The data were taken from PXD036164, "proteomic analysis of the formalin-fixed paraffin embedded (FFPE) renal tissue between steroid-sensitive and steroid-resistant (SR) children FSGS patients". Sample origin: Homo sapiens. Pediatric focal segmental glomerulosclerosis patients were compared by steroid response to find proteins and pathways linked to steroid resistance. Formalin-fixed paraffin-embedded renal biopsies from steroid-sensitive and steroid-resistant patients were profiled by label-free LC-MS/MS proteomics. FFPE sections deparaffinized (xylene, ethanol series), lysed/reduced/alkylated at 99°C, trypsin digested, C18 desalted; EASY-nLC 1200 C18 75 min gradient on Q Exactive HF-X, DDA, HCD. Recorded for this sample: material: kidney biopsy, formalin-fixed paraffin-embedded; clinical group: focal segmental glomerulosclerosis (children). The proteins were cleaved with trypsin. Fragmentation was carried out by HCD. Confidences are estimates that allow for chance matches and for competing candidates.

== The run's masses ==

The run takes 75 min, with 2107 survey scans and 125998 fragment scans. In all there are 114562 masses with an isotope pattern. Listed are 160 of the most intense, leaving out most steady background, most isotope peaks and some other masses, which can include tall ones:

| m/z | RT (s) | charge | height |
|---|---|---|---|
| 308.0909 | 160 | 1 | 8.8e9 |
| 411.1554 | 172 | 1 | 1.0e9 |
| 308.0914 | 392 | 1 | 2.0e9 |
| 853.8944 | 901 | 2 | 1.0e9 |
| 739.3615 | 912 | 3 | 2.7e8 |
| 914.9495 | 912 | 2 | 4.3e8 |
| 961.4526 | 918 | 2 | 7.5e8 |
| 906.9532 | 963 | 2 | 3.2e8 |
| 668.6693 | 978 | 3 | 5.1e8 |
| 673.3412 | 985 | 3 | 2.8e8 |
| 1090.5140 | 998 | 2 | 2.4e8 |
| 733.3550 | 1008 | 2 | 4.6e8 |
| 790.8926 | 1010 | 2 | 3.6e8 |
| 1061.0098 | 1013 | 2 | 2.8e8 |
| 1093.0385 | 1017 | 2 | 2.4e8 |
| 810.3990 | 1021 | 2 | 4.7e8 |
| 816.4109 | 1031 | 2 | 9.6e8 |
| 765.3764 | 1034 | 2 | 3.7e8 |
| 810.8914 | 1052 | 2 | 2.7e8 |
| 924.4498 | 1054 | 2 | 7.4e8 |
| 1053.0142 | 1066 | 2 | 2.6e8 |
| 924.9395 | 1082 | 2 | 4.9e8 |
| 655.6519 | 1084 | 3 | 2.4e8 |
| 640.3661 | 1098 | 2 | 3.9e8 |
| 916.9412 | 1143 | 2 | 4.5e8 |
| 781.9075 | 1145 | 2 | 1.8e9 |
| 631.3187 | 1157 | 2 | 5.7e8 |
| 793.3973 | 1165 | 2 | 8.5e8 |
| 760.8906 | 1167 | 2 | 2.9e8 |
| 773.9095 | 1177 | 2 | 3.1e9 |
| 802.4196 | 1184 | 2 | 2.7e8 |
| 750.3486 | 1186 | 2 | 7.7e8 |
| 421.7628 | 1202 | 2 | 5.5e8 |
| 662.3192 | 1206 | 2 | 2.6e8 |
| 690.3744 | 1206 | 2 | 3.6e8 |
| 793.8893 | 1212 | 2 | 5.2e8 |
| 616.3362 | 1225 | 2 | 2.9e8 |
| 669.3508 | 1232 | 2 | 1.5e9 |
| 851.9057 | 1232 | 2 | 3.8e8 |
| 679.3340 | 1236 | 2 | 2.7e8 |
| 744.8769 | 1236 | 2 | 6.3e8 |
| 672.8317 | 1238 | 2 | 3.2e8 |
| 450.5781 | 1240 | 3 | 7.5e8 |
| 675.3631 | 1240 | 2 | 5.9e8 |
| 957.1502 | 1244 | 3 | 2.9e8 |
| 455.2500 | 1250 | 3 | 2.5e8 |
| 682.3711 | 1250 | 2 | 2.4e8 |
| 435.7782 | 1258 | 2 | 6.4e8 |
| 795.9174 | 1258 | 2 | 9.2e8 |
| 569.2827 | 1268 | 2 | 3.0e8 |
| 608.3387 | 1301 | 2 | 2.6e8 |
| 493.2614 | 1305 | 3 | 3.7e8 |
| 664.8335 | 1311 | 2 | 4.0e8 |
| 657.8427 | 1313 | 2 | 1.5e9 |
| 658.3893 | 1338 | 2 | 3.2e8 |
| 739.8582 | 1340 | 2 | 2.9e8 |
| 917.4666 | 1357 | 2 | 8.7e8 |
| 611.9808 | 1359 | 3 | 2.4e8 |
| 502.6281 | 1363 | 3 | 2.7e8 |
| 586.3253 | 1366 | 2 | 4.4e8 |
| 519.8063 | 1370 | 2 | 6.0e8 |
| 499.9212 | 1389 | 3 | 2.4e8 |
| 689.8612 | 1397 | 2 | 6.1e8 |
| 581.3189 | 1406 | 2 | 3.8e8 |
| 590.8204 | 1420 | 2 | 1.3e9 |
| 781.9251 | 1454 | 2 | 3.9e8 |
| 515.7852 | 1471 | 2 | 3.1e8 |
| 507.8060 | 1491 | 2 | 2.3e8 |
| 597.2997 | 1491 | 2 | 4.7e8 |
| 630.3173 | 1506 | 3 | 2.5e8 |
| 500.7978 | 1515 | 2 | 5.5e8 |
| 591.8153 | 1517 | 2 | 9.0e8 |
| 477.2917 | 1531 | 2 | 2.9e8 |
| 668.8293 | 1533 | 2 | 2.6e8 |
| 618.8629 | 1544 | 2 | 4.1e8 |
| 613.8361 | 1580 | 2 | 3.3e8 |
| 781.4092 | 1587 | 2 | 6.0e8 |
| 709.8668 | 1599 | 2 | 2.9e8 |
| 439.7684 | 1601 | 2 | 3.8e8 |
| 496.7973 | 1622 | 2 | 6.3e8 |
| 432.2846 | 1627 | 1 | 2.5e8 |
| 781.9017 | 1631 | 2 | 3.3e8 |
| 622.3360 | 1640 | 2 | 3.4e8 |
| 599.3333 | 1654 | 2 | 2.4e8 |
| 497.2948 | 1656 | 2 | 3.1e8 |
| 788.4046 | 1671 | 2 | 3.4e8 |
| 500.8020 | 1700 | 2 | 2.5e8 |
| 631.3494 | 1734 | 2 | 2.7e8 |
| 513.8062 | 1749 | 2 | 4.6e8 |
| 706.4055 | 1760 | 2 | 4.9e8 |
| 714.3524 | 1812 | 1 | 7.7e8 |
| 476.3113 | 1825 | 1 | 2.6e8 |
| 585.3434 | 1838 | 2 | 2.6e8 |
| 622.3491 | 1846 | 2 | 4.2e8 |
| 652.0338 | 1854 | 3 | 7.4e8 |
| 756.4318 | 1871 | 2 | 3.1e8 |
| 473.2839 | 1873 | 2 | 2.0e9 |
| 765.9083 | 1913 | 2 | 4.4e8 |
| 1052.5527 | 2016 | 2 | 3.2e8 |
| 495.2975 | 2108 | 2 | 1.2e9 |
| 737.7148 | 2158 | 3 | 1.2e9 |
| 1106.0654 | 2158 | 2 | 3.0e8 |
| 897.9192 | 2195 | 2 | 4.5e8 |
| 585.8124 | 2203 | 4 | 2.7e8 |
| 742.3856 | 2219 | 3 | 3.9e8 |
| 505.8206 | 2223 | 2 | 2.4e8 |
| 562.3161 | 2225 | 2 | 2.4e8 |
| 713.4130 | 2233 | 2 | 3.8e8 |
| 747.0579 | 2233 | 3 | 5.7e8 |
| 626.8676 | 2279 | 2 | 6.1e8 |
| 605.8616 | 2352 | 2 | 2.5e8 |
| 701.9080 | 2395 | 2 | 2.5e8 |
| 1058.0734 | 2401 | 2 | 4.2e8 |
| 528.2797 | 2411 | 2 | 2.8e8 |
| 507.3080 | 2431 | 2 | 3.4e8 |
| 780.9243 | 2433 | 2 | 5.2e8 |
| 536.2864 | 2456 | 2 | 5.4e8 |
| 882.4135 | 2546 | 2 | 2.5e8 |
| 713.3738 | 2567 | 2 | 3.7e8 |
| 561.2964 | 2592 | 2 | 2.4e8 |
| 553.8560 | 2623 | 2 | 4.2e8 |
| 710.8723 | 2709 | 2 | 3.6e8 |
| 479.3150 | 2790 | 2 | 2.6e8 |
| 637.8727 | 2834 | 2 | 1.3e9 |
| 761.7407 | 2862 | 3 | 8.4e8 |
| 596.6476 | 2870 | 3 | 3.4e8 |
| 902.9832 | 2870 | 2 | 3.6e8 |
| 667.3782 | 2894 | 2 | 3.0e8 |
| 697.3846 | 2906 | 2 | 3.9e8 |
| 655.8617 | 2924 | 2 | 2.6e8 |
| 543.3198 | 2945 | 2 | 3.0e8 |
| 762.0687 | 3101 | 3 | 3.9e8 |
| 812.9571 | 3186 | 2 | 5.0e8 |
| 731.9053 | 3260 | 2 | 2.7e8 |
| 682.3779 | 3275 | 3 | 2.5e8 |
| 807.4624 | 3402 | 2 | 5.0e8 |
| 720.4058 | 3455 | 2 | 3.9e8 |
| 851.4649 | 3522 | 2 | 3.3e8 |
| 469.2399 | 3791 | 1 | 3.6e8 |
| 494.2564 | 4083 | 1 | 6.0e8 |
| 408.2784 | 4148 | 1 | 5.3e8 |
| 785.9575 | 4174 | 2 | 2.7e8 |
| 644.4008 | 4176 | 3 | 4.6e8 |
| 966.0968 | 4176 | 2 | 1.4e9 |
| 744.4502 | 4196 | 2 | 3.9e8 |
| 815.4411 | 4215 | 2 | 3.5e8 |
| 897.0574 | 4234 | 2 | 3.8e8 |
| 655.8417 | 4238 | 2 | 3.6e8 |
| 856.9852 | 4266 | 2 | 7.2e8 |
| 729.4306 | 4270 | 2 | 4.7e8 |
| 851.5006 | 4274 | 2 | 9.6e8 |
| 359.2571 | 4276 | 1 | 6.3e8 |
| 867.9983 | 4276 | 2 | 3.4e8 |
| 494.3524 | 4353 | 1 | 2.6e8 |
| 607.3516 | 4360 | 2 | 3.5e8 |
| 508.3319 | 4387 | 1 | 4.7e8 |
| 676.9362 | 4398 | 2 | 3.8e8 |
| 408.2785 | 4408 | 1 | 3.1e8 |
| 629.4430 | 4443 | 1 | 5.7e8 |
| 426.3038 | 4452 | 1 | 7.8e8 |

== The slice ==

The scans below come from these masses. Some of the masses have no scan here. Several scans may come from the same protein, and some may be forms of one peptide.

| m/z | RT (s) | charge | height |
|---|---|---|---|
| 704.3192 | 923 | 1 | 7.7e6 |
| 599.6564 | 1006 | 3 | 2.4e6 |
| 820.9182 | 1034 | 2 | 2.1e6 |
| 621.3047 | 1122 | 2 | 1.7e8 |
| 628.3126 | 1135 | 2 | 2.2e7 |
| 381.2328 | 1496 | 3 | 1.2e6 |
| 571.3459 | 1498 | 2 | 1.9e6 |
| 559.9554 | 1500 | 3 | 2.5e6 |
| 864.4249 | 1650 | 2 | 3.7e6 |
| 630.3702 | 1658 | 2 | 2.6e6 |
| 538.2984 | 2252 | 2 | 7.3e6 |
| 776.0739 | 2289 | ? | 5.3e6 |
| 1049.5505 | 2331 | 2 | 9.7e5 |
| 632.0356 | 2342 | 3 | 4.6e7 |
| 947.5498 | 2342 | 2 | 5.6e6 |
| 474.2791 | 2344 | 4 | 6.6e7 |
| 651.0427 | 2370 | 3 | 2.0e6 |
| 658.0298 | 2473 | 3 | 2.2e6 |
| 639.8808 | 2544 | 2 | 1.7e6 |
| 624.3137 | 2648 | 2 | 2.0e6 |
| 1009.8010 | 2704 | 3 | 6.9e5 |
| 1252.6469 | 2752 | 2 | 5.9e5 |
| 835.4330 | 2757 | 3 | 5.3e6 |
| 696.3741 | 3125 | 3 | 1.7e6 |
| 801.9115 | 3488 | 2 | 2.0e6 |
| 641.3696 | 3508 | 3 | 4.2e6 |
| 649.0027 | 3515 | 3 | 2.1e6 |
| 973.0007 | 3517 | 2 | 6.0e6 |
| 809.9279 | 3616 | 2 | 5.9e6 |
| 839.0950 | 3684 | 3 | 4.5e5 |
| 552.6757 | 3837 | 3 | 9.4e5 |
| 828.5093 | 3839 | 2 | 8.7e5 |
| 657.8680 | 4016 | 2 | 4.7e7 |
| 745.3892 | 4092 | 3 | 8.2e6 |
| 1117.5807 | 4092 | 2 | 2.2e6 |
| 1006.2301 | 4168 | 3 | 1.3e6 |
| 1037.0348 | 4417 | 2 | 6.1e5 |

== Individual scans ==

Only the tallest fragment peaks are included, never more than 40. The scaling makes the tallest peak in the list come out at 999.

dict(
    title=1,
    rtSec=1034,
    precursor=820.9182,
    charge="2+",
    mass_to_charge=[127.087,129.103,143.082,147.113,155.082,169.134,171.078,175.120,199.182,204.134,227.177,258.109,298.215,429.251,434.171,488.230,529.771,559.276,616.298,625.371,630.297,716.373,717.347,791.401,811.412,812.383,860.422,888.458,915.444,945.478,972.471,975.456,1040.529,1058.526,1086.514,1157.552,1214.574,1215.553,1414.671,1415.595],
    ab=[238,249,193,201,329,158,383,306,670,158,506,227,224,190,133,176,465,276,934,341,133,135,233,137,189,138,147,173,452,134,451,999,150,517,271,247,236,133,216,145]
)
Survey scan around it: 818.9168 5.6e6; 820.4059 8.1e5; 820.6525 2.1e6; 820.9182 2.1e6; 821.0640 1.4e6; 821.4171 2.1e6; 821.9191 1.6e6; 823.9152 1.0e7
Assignment: IIAEGANGPTTPE(cam)ADK (weak); IIAEGANGPTTPEAD(cam)K (very weak)
Positional isomers that this scan does not fully resolve.
Source protein: Glutamate dehydrogenase 1, mitochondrial (GLUD1, P00367) (or a close relative), if the peptide is right
Assignments under the best match: 127.087 [internal GP-CO], 129.103 [y1-H2O], 147.113 [y1], 155.082 [internal GP], 199.182 [a2], 227.177 [b2], 258.109 [internal E(cam)A], 298.215 [b3], 616.298 [y5], 717.347 [y6], 915.444 [y8], 972.471 [y9], 1086.514 [y10], 1157.552 [y11], 1214.574 [y12]

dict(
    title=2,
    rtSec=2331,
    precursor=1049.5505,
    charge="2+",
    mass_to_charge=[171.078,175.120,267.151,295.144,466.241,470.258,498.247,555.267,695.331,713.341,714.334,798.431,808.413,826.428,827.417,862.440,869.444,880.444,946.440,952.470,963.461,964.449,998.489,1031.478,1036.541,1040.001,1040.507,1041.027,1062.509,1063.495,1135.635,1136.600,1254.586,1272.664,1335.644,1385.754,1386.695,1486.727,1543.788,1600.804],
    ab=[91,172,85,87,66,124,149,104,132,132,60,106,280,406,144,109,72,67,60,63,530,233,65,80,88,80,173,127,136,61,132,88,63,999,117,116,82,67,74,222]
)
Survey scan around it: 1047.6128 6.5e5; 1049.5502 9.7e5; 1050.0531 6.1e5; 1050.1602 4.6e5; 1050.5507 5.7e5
Assignment: (fo)-FGKHGGTIPIVPTAEFQDR (very weak); FGK(fo)HGGTIPIVPTAEFQDR (very weak)
Positional isomers that this scan does not fully resolve.
Source protein: Glutamate dehydrogenase 1, mitochondrial (GLUD1, P00367), if the peptide is right
Assignments under the best match: 175.120 [y1], 498.247 [b4], 555.267 [b5], 695.331 [b7-H2O], 713.341 [b7], 798.431 [a8], 808.413 [b8-H2O], 826.428 [b8], 869.444 [y16++], 946.440 [y8-NH3], 963.461 [y8], 1036.541 [b10], 1041.027 [prec-NH3++], 1062.509 [y9], 1135.635 [b11], 1272.664 [y11], 1385.754 [y12], 1543.788 [y14], 1600.804 [y15]

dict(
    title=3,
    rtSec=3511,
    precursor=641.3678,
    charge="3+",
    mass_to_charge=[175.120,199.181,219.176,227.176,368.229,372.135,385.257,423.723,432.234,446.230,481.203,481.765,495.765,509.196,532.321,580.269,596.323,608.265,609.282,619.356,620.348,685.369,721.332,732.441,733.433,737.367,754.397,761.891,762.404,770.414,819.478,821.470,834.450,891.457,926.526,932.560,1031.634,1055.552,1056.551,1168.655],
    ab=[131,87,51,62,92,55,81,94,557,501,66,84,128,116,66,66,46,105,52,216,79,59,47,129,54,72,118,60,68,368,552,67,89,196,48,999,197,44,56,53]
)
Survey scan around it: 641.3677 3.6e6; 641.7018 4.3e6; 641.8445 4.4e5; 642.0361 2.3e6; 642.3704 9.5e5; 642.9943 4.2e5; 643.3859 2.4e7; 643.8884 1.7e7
Assignment: (fo)-IIKPC(cam)NHVLSLSFPIR (strong)
Source protein: Glutamate dehydrogenase 1, mitochondrial (GLUD1, P00367) (or a close relative)
Assignments: 175.120 [y1], 227.176 [a2], 368.229 [y3-NH3], 372.135 [internal PC(cam)N], 385.257 [y3], 446.230 [b7++], 495.765 [b8++], 509.196 [internal PC(cam)NH], 532.321 [y4], 608.265 [internal PC(cam)NHV], 619.356 [y5], 732.441 [y6], 737.367 [b6-NH3], 754.397 [b6], 761.891 [y13-NH3++], 770.414 [y13++], 819.478 [y7], 834.450 [y14++], 891.457 [b7], 932.560 [y8], 1031.634 [y9]

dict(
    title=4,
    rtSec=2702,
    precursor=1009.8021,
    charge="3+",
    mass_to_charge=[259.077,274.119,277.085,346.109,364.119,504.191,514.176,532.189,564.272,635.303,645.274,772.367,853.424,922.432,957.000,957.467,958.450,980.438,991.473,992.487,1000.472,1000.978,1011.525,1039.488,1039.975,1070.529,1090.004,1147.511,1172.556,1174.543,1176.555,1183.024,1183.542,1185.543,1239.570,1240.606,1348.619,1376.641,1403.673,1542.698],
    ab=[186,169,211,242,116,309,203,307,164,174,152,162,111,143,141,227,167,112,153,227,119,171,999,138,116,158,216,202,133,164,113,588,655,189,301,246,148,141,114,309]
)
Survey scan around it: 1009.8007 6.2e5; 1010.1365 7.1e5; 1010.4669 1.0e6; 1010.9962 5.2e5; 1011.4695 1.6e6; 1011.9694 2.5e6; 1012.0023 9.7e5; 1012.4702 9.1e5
Assignment: EM(ox)SWIADTYASTIGHYDINAHAC(cam)VTGK (very strong)
Source protein: Glutamate dehydrogenase 1, mitochondrial (GLUD1, P00367) (or a close relative)
Assignments: 259.077 [b2-H2O], 277.085 [b2], 346.109 [b3-H2O], 364.119 [b3], 532.189 [b4-H2O], 564.272 [y5], 635.303 [y6], 645.274 [b5-H2O], 772.367 [y7], 922.432 [y17++], 957.467 [y9], 1039.488 [y19++], 1070.529 [y10], 1090.004 [y20++], 1147.511 [y21++], 1174.543 [y22-NH3++], 1183.024 [y22++], 1185.543 [y11], 1239.570 [y23++], 1348.619 [y12], 1542.698 [b14]

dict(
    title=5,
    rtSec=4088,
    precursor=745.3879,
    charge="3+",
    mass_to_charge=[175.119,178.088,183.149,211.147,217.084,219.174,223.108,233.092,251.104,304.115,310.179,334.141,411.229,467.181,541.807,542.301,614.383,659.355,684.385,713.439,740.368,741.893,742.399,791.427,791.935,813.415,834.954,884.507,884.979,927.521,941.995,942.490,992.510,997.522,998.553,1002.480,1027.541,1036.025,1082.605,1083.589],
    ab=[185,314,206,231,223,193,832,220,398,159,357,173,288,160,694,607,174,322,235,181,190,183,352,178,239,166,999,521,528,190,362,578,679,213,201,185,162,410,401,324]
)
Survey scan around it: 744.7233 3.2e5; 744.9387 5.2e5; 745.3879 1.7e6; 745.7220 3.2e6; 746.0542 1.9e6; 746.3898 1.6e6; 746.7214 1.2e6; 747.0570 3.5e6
Assignment: YSTDVSVDEVK(me)ALASLMTYK (weak); YSTDVSVDE(me)VKALASLMTYK (very weak)
Positional isomers that this scan does not fully resolve.
Source protein: Glutamate dehydrogenase 1, mitochondrial (GLUD1, P00367) (or a close relative)
Assignments under the best match: 217.084 [internal TD], 223.108 [a2], 233.092 [b2-H2O], 251.104 [b2], 304.115 [internal STD], 310.179 [y2], 334.141 [b3-H2O], 411.229 [y3], 467.181 [b4], 684.385 [y12++], 741.893 [y13++], 791.427 [y14++], 791.935 [y14++ isotope], 813.415 [y7], 834.954 [y15++], 941.995 [y17++], 942.490 [y17++ isotope], 992.510 [y18++], 997.522 [y9], 1027.541 [y19-NH3++], 1036.025 [y19++]

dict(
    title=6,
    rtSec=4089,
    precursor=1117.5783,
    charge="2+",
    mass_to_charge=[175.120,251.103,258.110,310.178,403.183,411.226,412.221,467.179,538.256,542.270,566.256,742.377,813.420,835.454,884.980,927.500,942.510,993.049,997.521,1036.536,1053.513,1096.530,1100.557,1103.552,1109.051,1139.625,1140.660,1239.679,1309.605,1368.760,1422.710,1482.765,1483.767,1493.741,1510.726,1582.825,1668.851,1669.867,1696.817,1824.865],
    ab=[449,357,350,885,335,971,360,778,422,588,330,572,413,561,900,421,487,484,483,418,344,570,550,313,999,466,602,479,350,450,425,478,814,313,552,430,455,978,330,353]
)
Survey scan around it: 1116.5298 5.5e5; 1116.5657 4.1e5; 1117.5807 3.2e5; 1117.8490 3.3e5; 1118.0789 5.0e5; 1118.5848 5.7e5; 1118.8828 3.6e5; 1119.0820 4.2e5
Assignment: YSTDVSVDEVK(me)ALASLMTYK (weak); YSTDVSVDE(me)VKALASLMTYK (very weak); YSTDVSVD(me)EVKALASLMTYK (very weak)
Positional isomers that this scan does not fully resolve.
Source protein: Glutamate dehydrogenase 1, mitochondrial (GLUD1, P00367) (or a close relative)
Assignments under the best match: 251.103 [b2], 310.178 [y2], 403.183 [internal STDV], 411.226 [y3], 467.179 [b4], 538.256 [a5], 542.270 [y4], 566.256 [b5], 742.377 [y6], 813.420 [y7], 997.521 [y9], 1109.051 [prec-NH3++], 1482.765 [y13], 1483.767 [y13 isotope]

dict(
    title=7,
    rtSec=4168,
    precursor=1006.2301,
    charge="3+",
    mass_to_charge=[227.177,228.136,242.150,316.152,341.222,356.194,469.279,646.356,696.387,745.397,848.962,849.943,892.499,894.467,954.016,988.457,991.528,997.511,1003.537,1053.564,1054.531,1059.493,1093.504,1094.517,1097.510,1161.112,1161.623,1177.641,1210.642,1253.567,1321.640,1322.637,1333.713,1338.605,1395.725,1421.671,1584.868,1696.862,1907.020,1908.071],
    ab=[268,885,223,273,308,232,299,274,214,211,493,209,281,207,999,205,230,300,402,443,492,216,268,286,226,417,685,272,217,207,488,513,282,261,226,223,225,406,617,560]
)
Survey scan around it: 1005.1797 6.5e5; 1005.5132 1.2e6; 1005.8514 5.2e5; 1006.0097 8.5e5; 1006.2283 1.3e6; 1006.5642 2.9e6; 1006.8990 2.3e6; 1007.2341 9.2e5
Assignment: not identified

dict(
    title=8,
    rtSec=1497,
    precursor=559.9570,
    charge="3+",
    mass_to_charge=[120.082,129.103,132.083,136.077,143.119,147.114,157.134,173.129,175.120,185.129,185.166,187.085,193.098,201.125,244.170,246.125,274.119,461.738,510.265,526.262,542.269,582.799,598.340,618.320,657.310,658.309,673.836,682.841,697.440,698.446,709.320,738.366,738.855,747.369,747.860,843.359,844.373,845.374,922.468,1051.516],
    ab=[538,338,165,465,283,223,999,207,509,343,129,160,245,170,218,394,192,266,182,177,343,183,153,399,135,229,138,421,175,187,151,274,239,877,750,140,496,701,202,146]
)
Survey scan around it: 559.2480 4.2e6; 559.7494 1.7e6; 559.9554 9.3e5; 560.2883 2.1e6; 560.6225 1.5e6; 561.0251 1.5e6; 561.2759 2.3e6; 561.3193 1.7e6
Assignment: ALEEALEAK(me)EEFER (strong)
Source protein: Myosin-10 (MYH10, P35580)
Assignments: 120.082 [immonium F], 157.134 [a2], 175.120 [y1], 185.129 [b2], 461.738 [y7++], 526.262 [y8++], 582.799 [y9++], 618.320 [y10++], 673.836 [y11-H2O++], 682.841 [y11++], 709.320 [y5], 738.366 [b7-H2O], 738.855 [y12-NH3++], 747.369 [y12++], 922.468 [y7], 1051.516 [y8]

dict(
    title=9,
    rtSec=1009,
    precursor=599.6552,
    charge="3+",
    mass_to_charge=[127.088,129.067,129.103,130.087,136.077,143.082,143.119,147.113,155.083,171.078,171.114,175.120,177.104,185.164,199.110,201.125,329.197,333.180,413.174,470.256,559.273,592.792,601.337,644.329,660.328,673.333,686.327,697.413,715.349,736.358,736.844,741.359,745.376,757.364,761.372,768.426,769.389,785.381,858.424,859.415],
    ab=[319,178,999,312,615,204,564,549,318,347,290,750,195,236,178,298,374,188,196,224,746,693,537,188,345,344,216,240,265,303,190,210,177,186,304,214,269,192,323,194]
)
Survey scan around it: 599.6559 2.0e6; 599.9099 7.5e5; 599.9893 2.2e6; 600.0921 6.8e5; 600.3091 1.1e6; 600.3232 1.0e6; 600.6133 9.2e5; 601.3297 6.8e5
Assignment: AK(me)IIAEGANGPTTPEADK (very weak); AKIIAE(me)GANGPTTPEADK (very weak)
Positional isomers that this scan does not fully resolve.
Source protein: Glutamate dehydrogenase 1, mitochondrial (GLUD1, P00367) (or a close relative), if the peptide is right
Assignments under the best match: 129.103 [y1-H2O], 130.087 [y1-NH3], 147.113 [y1], 333.180 [y3], 559.273 [y5], 660.328 [y6], 761.372 [y7], 858.424 [y8]

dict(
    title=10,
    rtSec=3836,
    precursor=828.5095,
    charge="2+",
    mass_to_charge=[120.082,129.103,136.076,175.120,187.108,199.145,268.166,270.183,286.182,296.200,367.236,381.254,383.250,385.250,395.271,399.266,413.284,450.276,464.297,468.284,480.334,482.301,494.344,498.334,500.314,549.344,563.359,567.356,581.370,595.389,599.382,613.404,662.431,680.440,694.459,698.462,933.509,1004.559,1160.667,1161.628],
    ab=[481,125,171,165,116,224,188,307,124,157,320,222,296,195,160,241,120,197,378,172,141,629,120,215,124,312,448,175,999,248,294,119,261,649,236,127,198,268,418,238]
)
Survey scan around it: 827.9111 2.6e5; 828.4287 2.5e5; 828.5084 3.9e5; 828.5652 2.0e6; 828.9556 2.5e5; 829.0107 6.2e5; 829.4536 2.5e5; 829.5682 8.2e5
Assignment: no confident match

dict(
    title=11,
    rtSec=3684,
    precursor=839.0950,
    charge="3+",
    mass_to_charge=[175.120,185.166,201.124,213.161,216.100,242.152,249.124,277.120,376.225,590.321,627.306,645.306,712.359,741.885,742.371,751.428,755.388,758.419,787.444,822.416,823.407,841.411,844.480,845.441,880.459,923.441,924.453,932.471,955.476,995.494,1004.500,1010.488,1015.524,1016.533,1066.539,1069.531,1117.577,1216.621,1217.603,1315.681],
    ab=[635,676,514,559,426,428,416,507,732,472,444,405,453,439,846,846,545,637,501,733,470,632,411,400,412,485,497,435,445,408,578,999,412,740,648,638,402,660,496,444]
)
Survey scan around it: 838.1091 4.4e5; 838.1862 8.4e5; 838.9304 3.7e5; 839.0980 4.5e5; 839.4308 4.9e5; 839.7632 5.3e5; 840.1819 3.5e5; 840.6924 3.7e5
Assignment: EFIATTPSITTETISTTMENSLK (weak)
Source protein: Band 4.1-like protein 1 (EPB41L1, Q9H4G0), if the peptide is right
Assignments: 249.124 [a2], 277.120 [b2], 590.321 [y5], 742.371 [b7-H2O], 822.416 [y7], 923.441 [y8], 1010.488 [y9]

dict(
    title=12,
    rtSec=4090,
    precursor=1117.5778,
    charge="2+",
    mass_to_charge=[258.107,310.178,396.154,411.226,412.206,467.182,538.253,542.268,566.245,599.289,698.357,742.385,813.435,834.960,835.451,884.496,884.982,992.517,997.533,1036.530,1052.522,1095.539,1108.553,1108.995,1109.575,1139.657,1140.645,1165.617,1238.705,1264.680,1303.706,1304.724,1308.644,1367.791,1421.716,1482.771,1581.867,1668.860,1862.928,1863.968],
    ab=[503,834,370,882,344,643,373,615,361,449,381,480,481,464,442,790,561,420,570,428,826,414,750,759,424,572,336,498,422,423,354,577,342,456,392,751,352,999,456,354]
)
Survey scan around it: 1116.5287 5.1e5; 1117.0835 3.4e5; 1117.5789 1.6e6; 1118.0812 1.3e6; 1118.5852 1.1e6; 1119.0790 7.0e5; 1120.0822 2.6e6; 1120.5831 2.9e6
Assignment: YSTDVSVDEVK(me)ALASLMTYK (strong)
Source protein: Glutamate dehydrogenase 1, mitochondrial (GLUD1, P00367) (or a close relative)
Assignments: 310.178 [y2], 411.226 [y3], 467.182 [b4], 538.253 [a5], 542.268 [y4], 566.245 [b5], 742.385 [y6], 813.435 [y7], 834.960 [y15++], 884.496 [y16++], 992.517 [y18++], 997.533 [y9], 1108.553 [prec-H2O++], 1139.657 [y10], 1238.705 [y11], 1308.644 [b12], 1367.791 [y12], 1421.716 [b13], 1482.771 [y13], 1581.867 [y14], 1668.860 [y15]

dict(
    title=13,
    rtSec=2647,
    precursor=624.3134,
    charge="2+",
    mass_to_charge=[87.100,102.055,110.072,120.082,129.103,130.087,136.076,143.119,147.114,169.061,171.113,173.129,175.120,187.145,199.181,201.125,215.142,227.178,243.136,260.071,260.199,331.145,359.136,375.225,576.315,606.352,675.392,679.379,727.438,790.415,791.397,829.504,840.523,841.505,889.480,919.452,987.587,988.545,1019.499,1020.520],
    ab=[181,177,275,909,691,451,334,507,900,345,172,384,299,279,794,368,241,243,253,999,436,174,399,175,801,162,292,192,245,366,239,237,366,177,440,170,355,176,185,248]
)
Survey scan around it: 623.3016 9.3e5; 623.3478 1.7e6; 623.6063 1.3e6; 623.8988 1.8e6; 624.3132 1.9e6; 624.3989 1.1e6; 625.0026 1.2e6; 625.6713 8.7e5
Assignment: (fo)-C(cam)AVVDVPFGGAK (strong)
Source protein: Glutamate dehydrogenase 1, mitochondrial (GLUD1, P00367) (or a close relative)
Assignments: 120.082 [immonium F], 129.103 [y1-H2O], 130.087 [y1-NH3], 143.119 [internal AV-CO], 147.114 [y1], 171.113 [internal AV], 201.125 [y2-NH3], 260.071 [b2], 331.145 [a3], 359.136 [b3], 576.315 [y6], 675.392 [y7], 790.415 [y8], 889.480 [y9], 988.545 [y10]

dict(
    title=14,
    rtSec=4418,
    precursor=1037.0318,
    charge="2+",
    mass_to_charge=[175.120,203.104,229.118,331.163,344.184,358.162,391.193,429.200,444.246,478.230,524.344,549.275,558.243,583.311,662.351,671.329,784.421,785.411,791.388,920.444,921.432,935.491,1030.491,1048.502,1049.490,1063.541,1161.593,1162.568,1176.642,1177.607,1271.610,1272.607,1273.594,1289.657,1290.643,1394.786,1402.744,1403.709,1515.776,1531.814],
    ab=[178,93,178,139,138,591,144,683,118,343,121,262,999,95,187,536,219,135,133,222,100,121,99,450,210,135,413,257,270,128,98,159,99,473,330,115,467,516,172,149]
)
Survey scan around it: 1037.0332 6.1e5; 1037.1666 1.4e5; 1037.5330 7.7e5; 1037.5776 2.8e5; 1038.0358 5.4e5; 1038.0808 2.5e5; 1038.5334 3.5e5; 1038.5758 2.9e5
Assignment: (fo)-SLEAEILQLQEELASSER (strong)
Source protein: Myosin-10 (MYH10, P35580)
Assignments: 175.120 [y1], 229.118 [b2], 358.162 [b3], 391.193 [y3], 429.200 [b4], 478.230 [y4], 549.275 [y5], 558.243 [b5], 662.351 [y6], 671.329 [b6], 784.421 [b7], 791.388 [y7], 920.444 [y8], 1030.491 [y9-H2O], 1048.502 [y9], 1161.593 [y10], 1271.610 [y11-H2O], 1272.607 [y11-NH3], 1289.657 [y11], 1402.744 [y12], 1515.776 [y13]

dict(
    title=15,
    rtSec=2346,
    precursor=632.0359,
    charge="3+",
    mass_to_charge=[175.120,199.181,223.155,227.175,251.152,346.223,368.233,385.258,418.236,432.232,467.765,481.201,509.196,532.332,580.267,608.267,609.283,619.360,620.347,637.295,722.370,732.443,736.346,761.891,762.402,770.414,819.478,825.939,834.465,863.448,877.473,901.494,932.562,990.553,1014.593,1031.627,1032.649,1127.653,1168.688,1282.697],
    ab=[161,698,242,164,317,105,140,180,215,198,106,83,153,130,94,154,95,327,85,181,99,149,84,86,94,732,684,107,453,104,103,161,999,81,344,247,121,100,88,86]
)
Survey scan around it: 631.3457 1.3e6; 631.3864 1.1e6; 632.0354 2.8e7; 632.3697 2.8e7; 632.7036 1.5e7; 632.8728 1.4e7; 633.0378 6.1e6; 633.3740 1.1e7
Against scan 3, this peptide measures about 28.00 Da lighter. Shared peaks include scan 3's y4, y5, y6, y7, y8, y9, y13++ and y14++. Shifted by that mass, divided by the ion's charge: scan 3's b7 to 863.448, b7++ to 432.232.
Assignment: IIKPC(cam)NHVLSLSFPIR (very strong)
Source protein: Glutamate dehydrogenase 1, mitochondrial (GLUD1, P00367) (or a close relative)
Assignments: 175.120 [y1], 199.181 [a2], 227.175 [b2], 368.233 [y3-NH3], 385.258 [y3], 432.232 [b7++], 509.196 [internal PC(cam)NH], 532.332 [y4], 608.267 [internal PC(cam)NHV], 619.360 [y5], 732.443 [y6], 761.891 [y13-NH3++], 770.414 [y13++], 819.478 [y7], 825.939 [y14-NH3++], 834.465 [y14++], 863.448 [b7], 932.562 [y8], 1014.593 [y9-NH3], 1031.627 [y9], 1168.688 [y10]

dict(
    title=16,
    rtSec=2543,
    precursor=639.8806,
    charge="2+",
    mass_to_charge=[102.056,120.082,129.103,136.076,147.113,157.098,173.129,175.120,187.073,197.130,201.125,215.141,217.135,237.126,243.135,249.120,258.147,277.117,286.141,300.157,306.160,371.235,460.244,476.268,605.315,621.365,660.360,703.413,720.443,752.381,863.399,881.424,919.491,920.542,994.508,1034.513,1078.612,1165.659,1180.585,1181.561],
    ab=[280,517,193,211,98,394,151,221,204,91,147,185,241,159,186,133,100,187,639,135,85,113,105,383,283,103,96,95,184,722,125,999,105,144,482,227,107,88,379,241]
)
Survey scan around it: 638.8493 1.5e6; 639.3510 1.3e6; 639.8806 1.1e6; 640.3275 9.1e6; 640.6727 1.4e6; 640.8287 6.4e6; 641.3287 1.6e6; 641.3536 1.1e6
Assignment: ISSASIVYIGLR (strong)
Source protein: Arginase-2, mitochondrial (ARG2, P78540)
Assignments: 136.076 [immonium Y], 173.129 [a2], 175.120 [y1], 201.125 [b2], 621.365 [y5], 703.413 [y6-NH3], 720.443 [y6], 920.542 [y8], 1078.612 [y10], 1165.659 [y11]

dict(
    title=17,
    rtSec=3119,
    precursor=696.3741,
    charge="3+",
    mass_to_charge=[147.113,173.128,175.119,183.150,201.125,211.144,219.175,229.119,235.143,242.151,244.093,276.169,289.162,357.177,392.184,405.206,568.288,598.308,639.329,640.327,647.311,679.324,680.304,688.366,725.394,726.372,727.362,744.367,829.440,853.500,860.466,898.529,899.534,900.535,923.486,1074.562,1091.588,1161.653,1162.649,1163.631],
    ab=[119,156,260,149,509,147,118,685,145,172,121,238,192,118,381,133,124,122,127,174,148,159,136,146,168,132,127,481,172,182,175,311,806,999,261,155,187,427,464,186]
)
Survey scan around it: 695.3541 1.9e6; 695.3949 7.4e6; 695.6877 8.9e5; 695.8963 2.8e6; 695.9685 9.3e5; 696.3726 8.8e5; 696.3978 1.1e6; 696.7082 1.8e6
Assignment: LQNELDNVSTLLEEAEK(me)K (very weak); LQNELDNVSTLLEEAE(me)KK (very weak); LQNELDNVSTLLE(me)EAEKK (very weak); LQNELDNVSTLLEE(me)AEKK (very weak)
Positional isomers that this scan does not fully resolve.
Source protein: Myosin-10 (MYH10, P35580), if the peptide is right
Assignments under the best match: 147.113 [y1], 201.125 [y3-NH3++], 242.151 [b2], 598.308 [b5], 860.466 [y7], 923.486 [y16++], 1161.653 [y10], 1162.649 [y10 isotope]

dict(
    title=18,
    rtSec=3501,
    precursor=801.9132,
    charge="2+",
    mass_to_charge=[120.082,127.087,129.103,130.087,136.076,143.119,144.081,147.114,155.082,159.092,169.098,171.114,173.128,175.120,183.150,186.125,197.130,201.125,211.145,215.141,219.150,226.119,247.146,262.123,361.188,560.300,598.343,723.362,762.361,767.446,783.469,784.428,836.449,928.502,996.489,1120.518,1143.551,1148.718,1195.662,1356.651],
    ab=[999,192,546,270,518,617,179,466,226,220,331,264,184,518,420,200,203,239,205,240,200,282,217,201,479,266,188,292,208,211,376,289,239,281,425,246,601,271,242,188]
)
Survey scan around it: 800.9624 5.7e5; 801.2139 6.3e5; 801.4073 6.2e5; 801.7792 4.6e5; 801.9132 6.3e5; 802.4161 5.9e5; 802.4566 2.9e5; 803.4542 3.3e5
Assignment: VFNVFC(cam)LYGNVE(me)K (strong)
Source protein: Heterogeneous nuclear ribonucleoprotein L (HNRNPL, P14866)
Assignments: 120.082 [immonium F], 129.103 [y1-H2O], 130.087 [y1-NH3], 136.076 [immonium Y], 147.114 [y1], 219.150 [a2], 247.146 [b2], 361.188 [b3], 560.300 [y5], 723.362 [y6], 836.449 [y7], 996.489 [y8], 1143.551 [y9], 1356.651 [y11]

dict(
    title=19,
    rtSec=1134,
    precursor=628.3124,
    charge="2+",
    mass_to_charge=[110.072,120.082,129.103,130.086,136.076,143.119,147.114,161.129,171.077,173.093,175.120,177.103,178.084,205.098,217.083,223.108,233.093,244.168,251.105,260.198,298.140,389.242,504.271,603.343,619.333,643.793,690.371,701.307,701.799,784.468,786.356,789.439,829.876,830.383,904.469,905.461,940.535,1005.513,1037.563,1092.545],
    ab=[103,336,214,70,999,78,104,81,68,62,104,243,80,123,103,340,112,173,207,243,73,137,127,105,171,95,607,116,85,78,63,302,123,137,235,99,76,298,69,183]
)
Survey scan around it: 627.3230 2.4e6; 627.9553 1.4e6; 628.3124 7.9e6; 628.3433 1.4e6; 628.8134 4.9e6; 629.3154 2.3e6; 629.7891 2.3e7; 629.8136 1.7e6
Assignment: YSTDVSVDE(me)VK (weak); YSTDVSVDEVK(me) (very weak)
Positional isomers that this scan does not fully resolve.
Source protein: Glutamate dehydrogenase 1, mitochondrial (GLUD1, P00367) (or a close relative), if the peptide is right
Assignments under the best match: 129.103 [y1-H2O], 130.086 [y1-NH3], 136.076 [immonium Y], 147.114 [y1], 217.083 [internal TD], 223.108 [a2], 233.093 [b2-H2O], 251.105 [b2], 389.242 [y3], 504.271 [y4], 603.343 [y5], 690.371 [y6], 789.439 [y7], 904.469 [y8], 1005.513 [y9], 1092.545 [y10]

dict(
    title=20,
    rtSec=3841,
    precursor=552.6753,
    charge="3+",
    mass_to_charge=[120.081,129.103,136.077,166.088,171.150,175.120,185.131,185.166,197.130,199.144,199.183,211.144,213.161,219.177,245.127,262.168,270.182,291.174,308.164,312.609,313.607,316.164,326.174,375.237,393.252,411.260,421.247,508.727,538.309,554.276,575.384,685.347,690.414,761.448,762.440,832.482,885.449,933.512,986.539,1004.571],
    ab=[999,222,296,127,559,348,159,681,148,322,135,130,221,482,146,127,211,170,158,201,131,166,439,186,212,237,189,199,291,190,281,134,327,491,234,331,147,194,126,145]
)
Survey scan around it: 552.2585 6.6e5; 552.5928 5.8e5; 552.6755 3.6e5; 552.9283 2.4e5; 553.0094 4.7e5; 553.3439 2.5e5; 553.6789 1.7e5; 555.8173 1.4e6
Assignment: none found

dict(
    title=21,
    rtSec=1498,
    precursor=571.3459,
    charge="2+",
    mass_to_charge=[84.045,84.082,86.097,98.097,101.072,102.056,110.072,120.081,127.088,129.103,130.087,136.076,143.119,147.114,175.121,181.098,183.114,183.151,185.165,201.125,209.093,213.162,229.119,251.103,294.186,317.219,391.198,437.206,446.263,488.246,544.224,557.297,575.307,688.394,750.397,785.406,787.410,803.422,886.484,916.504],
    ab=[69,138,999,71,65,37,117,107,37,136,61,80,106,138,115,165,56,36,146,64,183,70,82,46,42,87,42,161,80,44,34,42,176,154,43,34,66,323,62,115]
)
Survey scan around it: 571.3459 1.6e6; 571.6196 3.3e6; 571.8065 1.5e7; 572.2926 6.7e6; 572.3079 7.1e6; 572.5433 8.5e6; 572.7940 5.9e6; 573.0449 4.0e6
Assignment: K(me)LVWIPSER (moderate)
Source protein: Myosin-10 (MYH10, P35580), if the peptide is right
Assignments: 84.045 [immonium E-H2O], 86.097 [immonium L/I], 102.056 [immonium E], 175.121 [y1], 391.198 [y3], 488.246 [y4], 787.410 [y6], 886.484 [y7]

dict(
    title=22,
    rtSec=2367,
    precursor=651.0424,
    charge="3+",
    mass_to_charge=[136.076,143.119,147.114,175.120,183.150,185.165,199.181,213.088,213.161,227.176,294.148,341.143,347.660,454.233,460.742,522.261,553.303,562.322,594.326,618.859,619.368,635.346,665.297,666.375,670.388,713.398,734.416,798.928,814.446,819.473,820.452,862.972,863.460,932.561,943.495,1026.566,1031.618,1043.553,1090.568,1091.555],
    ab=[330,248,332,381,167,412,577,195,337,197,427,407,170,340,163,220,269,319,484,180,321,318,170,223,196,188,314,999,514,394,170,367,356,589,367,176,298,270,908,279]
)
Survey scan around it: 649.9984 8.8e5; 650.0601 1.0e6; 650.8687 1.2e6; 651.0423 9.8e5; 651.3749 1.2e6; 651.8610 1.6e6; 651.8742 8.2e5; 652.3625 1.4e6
Relative to scan 15, the neutral mass is about 57.02 Da heavier. Shared peaks include scan 15's b2, y1, y5, y7, y8 and y9. Shifted by that mass, divided by the ion's charge: that scan's b7++ to 460.742, y13++ to 798.928, y14++ to 862.972.
Assignment: IIKPC(cam)NH(cam)VLSLSFPIR (moderate)
Source protein: Glutamate dehydrogenase 1, mitochondrial (GLUD1, P00367) (or a close relative), if the peptide is right
Assignments: 175.120 [y1], 199.181 [a2], 227.176 [b2], 460.742 [b7++], 619.368 [y5], 670.388 [y11++], 798.928 [y13++], 819.473 [y7], 862.972 [y14++], 932.561 [y8], 1031.618 [y9]

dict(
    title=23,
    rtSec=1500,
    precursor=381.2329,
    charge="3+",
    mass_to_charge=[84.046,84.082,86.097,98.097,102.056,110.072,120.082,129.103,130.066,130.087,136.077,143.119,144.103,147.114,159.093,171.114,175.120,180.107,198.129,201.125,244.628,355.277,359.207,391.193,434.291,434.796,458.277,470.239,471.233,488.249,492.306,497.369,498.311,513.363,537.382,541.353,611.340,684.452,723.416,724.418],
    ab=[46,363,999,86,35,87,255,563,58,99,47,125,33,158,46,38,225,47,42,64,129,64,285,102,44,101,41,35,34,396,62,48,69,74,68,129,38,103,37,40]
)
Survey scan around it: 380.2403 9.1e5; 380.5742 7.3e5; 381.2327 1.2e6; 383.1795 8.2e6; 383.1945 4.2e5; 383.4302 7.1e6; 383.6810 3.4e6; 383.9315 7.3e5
Assignment: K(me)LVWIPSER (moderate)
Source protein: Myosin-10 (MYH10, P35580), if the peptide is right
Assignments: 84.046 [immonium E-H2O], 86.097 [immonium L/I], 102.056 [immonium E], 159.093 [immonium W], 175.120 [y1], 244.628 [y4++], 355.277 [b3], 391.193 [y3], 470.239 [y4-H2O], 488.249 [y4], 541.353 [b4]

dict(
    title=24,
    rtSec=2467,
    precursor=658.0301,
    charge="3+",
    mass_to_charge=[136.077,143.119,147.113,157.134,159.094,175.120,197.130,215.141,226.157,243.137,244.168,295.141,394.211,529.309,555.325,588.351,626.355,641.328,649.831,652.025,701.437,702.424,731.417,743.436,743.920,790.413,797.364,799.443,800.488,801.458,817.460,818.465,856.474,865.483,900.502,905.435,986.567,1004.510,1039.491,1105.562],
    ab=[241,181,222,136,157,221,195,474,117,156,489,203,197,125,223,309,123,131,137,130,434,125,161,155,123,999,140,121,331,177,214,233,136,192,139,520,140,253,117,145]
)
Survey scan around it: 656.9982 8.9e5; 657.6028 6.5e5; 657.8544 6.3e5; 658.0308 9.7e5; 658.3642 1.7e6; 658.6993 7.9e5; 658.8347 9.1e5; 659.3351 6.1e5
Assignment: ELEDFK(me)LQHGSILGFPK (very weak)
Source protein: Glutamate dehydrogenase 1, mitochondrial (GLUD1, P00367) (or a close relative), if the peptide is right
Assignments: 147.113 [y1], 215.141 [a2], 226.157 [y2-H2O], 243.137 [b2], 244.168 [y2], 641.328 [b11-NH3++], 649.831 [b11++], 652.025 [prec-H2O+++], 743.436 [y13++], 800.488 [y8-H2O], 801.458 [y8-NH3], 818.465 [y8], 856.474 [y15-H2O++], 865.483 [y15++]

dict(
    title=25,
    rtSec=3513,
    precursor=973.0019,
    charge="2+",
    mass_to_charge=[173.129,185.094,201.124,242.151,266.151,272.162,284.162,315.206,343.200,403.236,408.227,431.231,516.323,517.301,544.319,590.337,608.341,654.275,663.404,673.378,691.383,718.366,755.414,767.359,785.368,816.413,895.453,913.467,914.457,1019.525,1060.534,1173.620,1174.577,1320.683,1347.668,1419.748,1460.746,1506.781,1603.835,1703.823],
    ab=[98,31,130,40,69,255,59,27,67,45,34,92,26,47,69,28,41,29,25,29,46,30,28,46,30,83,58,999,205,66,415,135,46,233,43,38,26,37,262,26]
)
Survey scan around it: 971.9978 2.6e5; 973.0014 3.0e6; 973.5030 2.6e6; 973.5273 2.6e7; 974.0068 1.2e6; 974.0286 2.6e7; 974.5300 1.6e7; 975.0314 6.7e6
Assignment: LQNELDNVSTLLEEAEK (strong)
Source protein: Myosin-10 (MYH10, P35580)
Assignments: 242.151 [b2], 718.366 [y6], 1019.525 [y9], 1347.668 [y12], 1460.746 [y13], 1703.823 [y15]

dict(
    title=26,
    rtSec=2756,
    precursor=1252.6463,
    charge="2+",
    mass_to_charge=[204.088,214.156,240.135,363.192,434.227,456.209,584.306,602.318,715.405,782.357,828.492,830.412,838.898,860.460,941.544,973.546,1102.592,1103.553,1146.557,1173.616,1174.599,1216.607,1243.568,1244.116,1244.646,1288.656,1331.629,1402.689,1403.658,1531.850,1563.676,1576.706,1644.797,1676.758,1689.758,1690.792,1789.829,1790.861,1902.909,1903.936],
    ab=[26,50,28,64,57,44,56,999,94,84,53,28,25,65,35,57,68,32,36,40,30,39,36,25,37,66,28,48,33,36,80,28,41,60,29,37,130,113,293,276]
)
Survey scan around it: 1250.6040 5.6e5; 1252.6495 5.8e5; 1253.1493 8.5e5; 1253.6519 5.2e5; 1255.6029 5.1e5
Assignment: AK(me)PYEGSILEADC(cam)DILIPAASEK (strong)
Source protein: Glutamate dehydrogenase 1, mitochondrial (GLUD1, P00367)
Assignments: 214.156 [b2], 240.135 [internal PAA], 363.192 [y3], 434.227 [y4], 456.209 [internal PAASE], 584.306 [y6-H2O], 602.318 [y6], 715.405 [y7], 782.357 [b14++], 828.492 [y8], 838.898 [b15++], 860.460 [b8], 973.546 [b9], 1102.592 [b10], 1173.616 [b11], 1216.607 [y11], 1244.116 [prec-NH3++], 1288.656 [b12], 1331.629 [y12], 1402.689 [y13], 1563.676 [b14], 1644.797 [y15], 1676.758 [b15]

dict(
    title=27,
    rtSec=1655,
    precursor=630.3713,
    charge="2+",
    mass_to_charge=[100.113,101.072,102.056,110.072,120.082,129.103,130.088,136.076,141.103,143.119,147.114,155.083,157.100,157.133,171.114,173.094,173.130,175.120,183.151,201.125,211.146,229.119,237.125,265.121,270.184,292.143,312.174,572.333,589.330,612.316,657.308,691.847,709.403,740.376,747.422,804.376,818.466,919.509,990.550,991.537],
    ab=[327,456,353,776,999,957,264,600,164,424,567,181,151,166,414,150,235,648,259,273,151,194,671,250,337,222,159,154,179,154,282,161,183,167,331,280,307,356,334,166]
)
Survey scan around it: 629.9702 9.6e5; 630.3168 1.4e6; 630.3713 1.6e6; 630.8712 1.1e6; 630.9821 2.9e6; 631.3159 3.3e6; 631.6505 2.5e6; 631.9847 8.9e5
Assignment: IGVATAADTLVTK (very strong)
Source protein: Palmitoyl-protein thioesterase ABHD10, mitochondrial (ABHD10, Q9NUJ1)
Assignments: 129.103 [y1-H2O], 130.088 [y1-NH3], 143.119 [a2], 147.114 [y1], 171.114 [b2], 270.184 [b3], 747.422 [y7], 818.466 [y8], 919.509 [y9], 990.550 [y10]

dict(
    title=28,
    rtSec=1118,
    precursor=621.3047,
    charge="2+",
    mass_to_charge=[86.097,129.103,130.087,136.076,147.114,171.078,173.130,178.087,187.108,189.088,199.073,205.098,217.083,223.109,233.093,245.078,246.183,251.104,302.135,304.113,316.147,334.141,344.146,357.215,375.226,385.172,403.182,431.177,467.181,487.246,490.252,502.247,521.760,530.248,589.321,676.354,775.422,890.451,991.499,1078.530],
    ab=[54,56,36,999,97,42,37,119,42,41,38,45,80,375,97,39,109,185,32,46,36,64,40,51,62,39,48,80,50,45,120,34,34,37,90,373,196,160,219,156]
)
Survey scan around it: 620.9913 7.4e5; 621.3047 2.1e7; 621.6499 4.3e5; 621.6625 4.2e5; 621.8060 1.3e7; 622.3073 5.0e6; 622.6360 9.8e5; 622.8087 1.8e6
Against scan 12, this peptide measures about 992.55 Da lighter. The peaks in common include scan 12's b4. Moved by the same mass: that scan's y10 to 147.114 (y1 here), y14 to 589.321 (y5 here).
Assignment: YSTDVSVDEVK (very strong)
Source protein: Glutamate dehydrogenase 1, mitochondrial (GLUD1, P00367) (or a close relative)
Assignments: 129.103 [y1-H2O], 130.087 [y1-NH3], 136.076 [immonium Y], 147.114 [y1], 171.078 [internal ST-H2O], 187.108 [internal VS], 189.088 [internal ST], 199.073 [internal TD-H2O], 217.083 [internal TD], 223.109 [a2], 233.093 [b2-H2O], 245.078 [internal DE], 246.183 [y2], 251.104 [b2], 302.135 [internal DVS], 304.113 [internal STD], 334.141 [b3-H2O], 344.146 [internal VDE], 357.215 [y3-H2O], 375.226 [y3], 403.182 [internal STDV], 431.177 [internal SVDE], 467.181 [b4], 487.246 [y9-H2O++], 490.252 [y4], 589.321 [y5], 676.354 [y6], 775.422 [y7], 890.451 [y8], 991.499 [y9], 1078.530 [y10]

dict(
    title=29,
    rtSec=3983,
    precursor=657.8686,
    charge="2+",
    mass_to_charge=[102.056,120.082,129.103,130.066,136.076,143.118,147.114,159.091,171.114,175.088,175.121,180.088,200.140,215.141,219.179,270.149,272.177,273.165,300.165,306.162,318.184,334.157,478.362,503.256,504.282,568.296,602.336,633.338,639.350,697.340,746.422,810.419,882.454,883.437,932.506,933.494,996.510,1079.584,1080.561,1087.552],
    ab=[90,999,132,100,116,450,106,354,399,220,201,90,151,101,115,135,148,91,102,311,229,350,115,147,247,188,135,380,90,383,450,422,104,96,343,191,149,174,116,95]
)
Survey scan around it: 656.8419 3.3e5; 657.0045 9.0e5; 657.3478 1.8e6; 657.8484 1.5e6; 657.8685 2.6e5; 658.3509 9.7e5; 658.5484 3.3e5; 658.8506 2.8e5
Assignment: no confident match

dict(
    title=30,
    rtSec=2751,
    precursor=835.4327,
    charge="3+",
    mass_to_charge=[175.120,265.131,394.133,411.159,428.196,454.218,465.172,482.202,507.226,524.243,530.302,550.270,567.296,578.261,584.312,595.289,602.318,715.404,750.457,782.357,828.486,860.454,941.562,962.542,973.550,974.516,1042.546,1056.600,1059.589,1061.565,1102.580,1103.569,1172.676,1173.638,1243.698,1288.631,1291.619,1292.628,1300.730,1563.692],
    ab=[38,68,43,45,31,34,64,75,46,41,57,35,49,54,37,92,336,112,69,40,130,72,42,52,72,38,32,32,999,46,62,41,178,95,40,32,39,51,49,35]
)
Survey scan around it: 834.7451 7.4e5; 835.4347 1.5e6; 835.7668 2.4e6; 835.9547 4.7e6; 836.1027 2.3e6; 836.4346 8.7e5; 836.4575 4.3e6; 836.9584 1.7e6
Assignment: AK(me)PYEGSILEADC(cam)DILIPAASEK (very weak); AKPYE(me)GSILEADC(cam)DILIPAASEK (very weak)
Positional isomers that this scan does not fully resolve.
Source protein: Glutamate dehydrogenase 1, mitochondrial (GLUD1, P00367), if the peptide is right
Assignments under the best match: 584.312 [y6-H2O], 602.318 [y6], 715.404 [y7], 782.357 [b14++], 828.486 [y8], 860.454 [b8], 941.562 [y9], 973.550 [b9], 1056.600 [y10], 1102.580 [b10], 1173.638 [b11], 1288.631 [b12], 1563.692 [b14]

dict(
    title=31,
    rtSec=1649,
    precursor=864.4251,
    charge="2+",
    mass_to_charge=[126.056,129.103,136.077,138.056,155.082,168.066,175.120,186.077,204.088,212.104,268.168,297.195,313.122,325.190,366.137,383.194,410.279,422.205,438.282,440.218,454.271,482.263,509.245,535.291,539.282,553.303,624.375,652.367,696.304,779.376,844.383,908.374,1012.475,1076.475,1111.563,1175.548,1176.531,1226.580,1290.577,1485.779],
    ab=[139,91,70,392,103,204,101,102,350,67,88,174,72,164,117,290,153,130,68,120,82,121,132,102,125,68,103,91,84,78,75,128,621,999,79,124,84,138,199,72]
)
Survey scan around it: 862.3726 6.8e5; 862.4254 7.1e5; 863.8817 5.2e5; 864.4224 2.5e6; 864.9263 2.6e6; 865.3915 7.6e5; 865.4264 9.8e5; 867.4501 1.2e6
Assignment: IGPGIDVPAPDM(ox)STGER (very strong)
Source protein: Glutamate dehydrogenase 1, mitochondrial (GLUD1, P00367)
Assignments: 175.120 [y1], 212.104 [internal GPG], 268.168 [b3], 297.195 [a4], 325.190 [b4], 383.194 [internal PGID], 482.263 [internal PGIDV], 535.291 [b6-H2O], 553.303 [b6], 624.375 [a7], 652.367 [b7], 696.304 [y6], 779.376 [y15++], 844.383 [y8-CH4SO], 908.374 [y8], 1012.475 [y10-CH4SO], 1076.475 [y10], 1175.548 [y11], 1226.580 [y12-CH4SO], 1290.577 [y12]

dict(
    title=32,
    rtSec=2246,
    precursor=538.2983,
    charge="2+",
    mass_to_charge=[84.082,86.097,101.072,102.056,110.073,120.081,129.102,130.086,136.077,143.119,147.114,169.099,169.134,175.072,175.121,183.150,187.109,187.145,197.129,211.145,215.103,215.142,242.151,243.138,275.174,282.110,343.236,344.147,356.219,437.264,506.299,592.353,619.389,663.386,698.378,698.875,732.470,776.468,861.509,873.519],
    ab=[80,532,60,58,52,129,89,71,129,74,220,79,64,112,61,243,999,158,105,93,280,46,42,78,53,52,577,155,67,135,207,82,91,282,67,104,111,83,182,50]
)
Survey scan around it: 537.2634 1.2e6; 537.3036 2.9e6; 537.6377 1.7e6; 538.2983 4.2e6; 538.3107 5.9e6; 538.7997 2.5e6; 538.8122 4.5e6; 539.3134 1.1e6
Assignment: DSPIAGFLQK (very strong)
Source protein: Methylmalonyl-CoA epimerase, mitochondrial (MCEE, Q96PE7)
Assignments: 84.082 [immonium K-NH3], 86.097 [immonium L/I], 101.072 [immonium Q], 120.081 [immonium F], 129.102 [y1-H2O], 130.086 [y1-NH3], 147.114 [y1], 175.072 [a2], 242.151 [internal IAG], 275.174 [y2], 282.110 [b3-H2O], 437.264 [y8++], 592.353 [y5], 663.386 [y6], 776.468 [y7], 873.519 [y8]
Likely co-fragmented peptide: DVELLYPVK [z=2] - 215.103 [b2], 343.236 [y3], 344.147 [b3], 506.299 [y4], 619.389 [y5], 732.470 [y6], 861.509 [y7]

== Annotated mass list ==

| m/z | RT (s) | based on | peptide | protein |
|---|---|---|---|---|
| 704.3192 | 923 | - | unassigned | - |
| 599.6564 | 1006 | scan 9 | AK(me)IIAEGANGPTTPEADK (only a guess) | GLUD1 (or a close relative), if the peptide is right |
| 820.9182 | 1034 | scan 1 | IIAEGANGPTTPE(cam)ADK (only a guess) | GLUD1 (or a close relative), if the peptide is right |
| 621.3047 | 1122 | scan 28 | YSTDVSVDEVK | GLUD1 (or a close relative) |
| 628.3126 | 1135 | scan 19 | YSTDVSVDE(me)VK (only a guess) | GLUD1 (or a close relative), if the peptide is right |
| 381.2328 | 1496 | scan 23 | K(me)LVWIPSER (uncertain) | MYH10, if the peptide is right |
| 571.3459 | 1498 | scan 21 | K(me)LVWIPSER (uncertain) | MYH10, if the peptide is right |
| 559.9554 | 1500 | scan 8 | ALEEALEAK(me)EEFER | MYH10 |
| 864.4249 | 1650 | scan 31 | IGPGIDVPAPDM(ox)STGER | GLUD1 |
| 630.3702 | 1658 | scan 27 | IGVATAADTLVTK | ABHD10 |
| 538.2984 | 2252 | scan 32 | DSPIAGFLQK | MCEE |
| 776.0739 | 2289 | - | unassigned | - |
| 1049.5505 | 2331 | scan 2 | (fo)-FGKHGGTIPIVPTAEFQDR (only a guess) | GLUD1, if the peptide is right |
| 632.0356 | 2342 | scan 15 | IIKPC(cam)NHVLSLSFPIR | GLUD1 (or a close relative) |
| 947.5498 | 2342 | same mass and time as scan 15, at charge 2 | IIKPC(cam)NHVLSLSFPIR | GLUD1 (or a close relative) |
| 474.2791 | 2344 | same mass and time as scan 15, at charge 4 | IIKPC(cam)NHVLSLSFPIR | GLUD1 (or a close relative) |
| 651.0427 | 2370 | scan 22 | IIKPC(cam)NH(cam)VLSLSFPIR (uncertain) | GLUD1 (or a close relative), if the peptide is right |
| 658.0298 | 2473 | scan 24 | ELEDFK(me)LQHGSILGFPK (only a guess) | GLUD1 (or a close relative), if the peptide is right |
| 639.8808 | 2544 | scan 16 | ISSASIVYIGLR | ARG2 |
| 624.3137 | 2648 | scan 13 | (fo)-C(cam)AVVDVPFGGAK | GLUD1 (or a close relative) |
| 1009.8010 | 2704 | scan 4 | EM(ox)SWIADTYASTIGHYDINAHAC(cam)VTGK | GLUD1 (or a close relative) |
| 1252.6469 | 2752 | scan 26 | AK(me)PYEGSILEADC(cam)DILIPAASEK | GLUD1 |
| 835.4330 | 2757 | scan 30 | AK(me)PYEGSILEADC(cam)DILIPAASEK (only a guess) | GLUD1, if the peptide is right |
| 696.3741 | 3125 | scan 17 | LQNELDNVSTLLEEAEK(me)K (only a guess) | MYH10, if the peptide is right |
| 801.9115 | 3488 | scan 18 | VFNVFC(cam)LYGNVE(me)K | HNRNPL |
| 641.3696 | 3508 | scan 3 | (fo)-IIKPC(cam)NHVLSLSFPIR | GLUD1 (or a close relative) |
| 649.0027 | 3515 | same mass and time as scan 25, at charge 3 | LQNELDNVSTLLEEAEK | MYH10 |
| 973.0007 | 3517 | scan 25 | LQNELDNVSTLLEEAEK | MYH10 |
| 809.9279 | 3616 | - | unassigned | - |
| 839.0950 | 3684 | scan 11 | EFIATTPSITTETISTTMENSLK (uncertain) | EPB41L1, if the peptide is right |
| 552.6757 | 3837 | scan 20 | unassigned | - |
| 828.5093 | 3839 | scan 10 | unassigned | - |
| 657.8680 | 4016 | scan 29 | unassigned | - |
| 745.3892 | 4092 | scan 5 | YSTDVSVDEVK(me)ALASLMTYK (site uncertain) | GLUD1 (or a close relative) |
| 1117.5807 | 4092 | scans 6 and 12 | YSTDVSVDEVK(me)ALASLMTYK | GLUD1 (or a close relative) |
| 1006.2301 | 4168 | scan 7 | unassigned | - |
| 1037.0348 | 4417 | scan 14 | (fo)-SLEAEILQLQEELASSER | MYH10 |

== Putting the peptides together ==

- Scans 3, 4, 5, 6, 12, 13, 15, 26, 28 and 31: 7 peptides of Glutamate dehydrogenase 1, mitochondrial (GLUD1, P00367). These scans cover residues 108-123, 152-183, 215-258 and 364-386 of its 558 residues. 5 of the peptides could also come from a close relative. Scans 1, 2, 9, 19, 22, 24 and 30 may belong here too.
- Scans 8, 14 and 25: 3 peptides of Myosin-10 (MYH10, P35580). These scans cover residues 1285-1301, 1491-1504 and 1684-1701 of its 1976 residues. Scans 17, 21 and 23 may belong here too.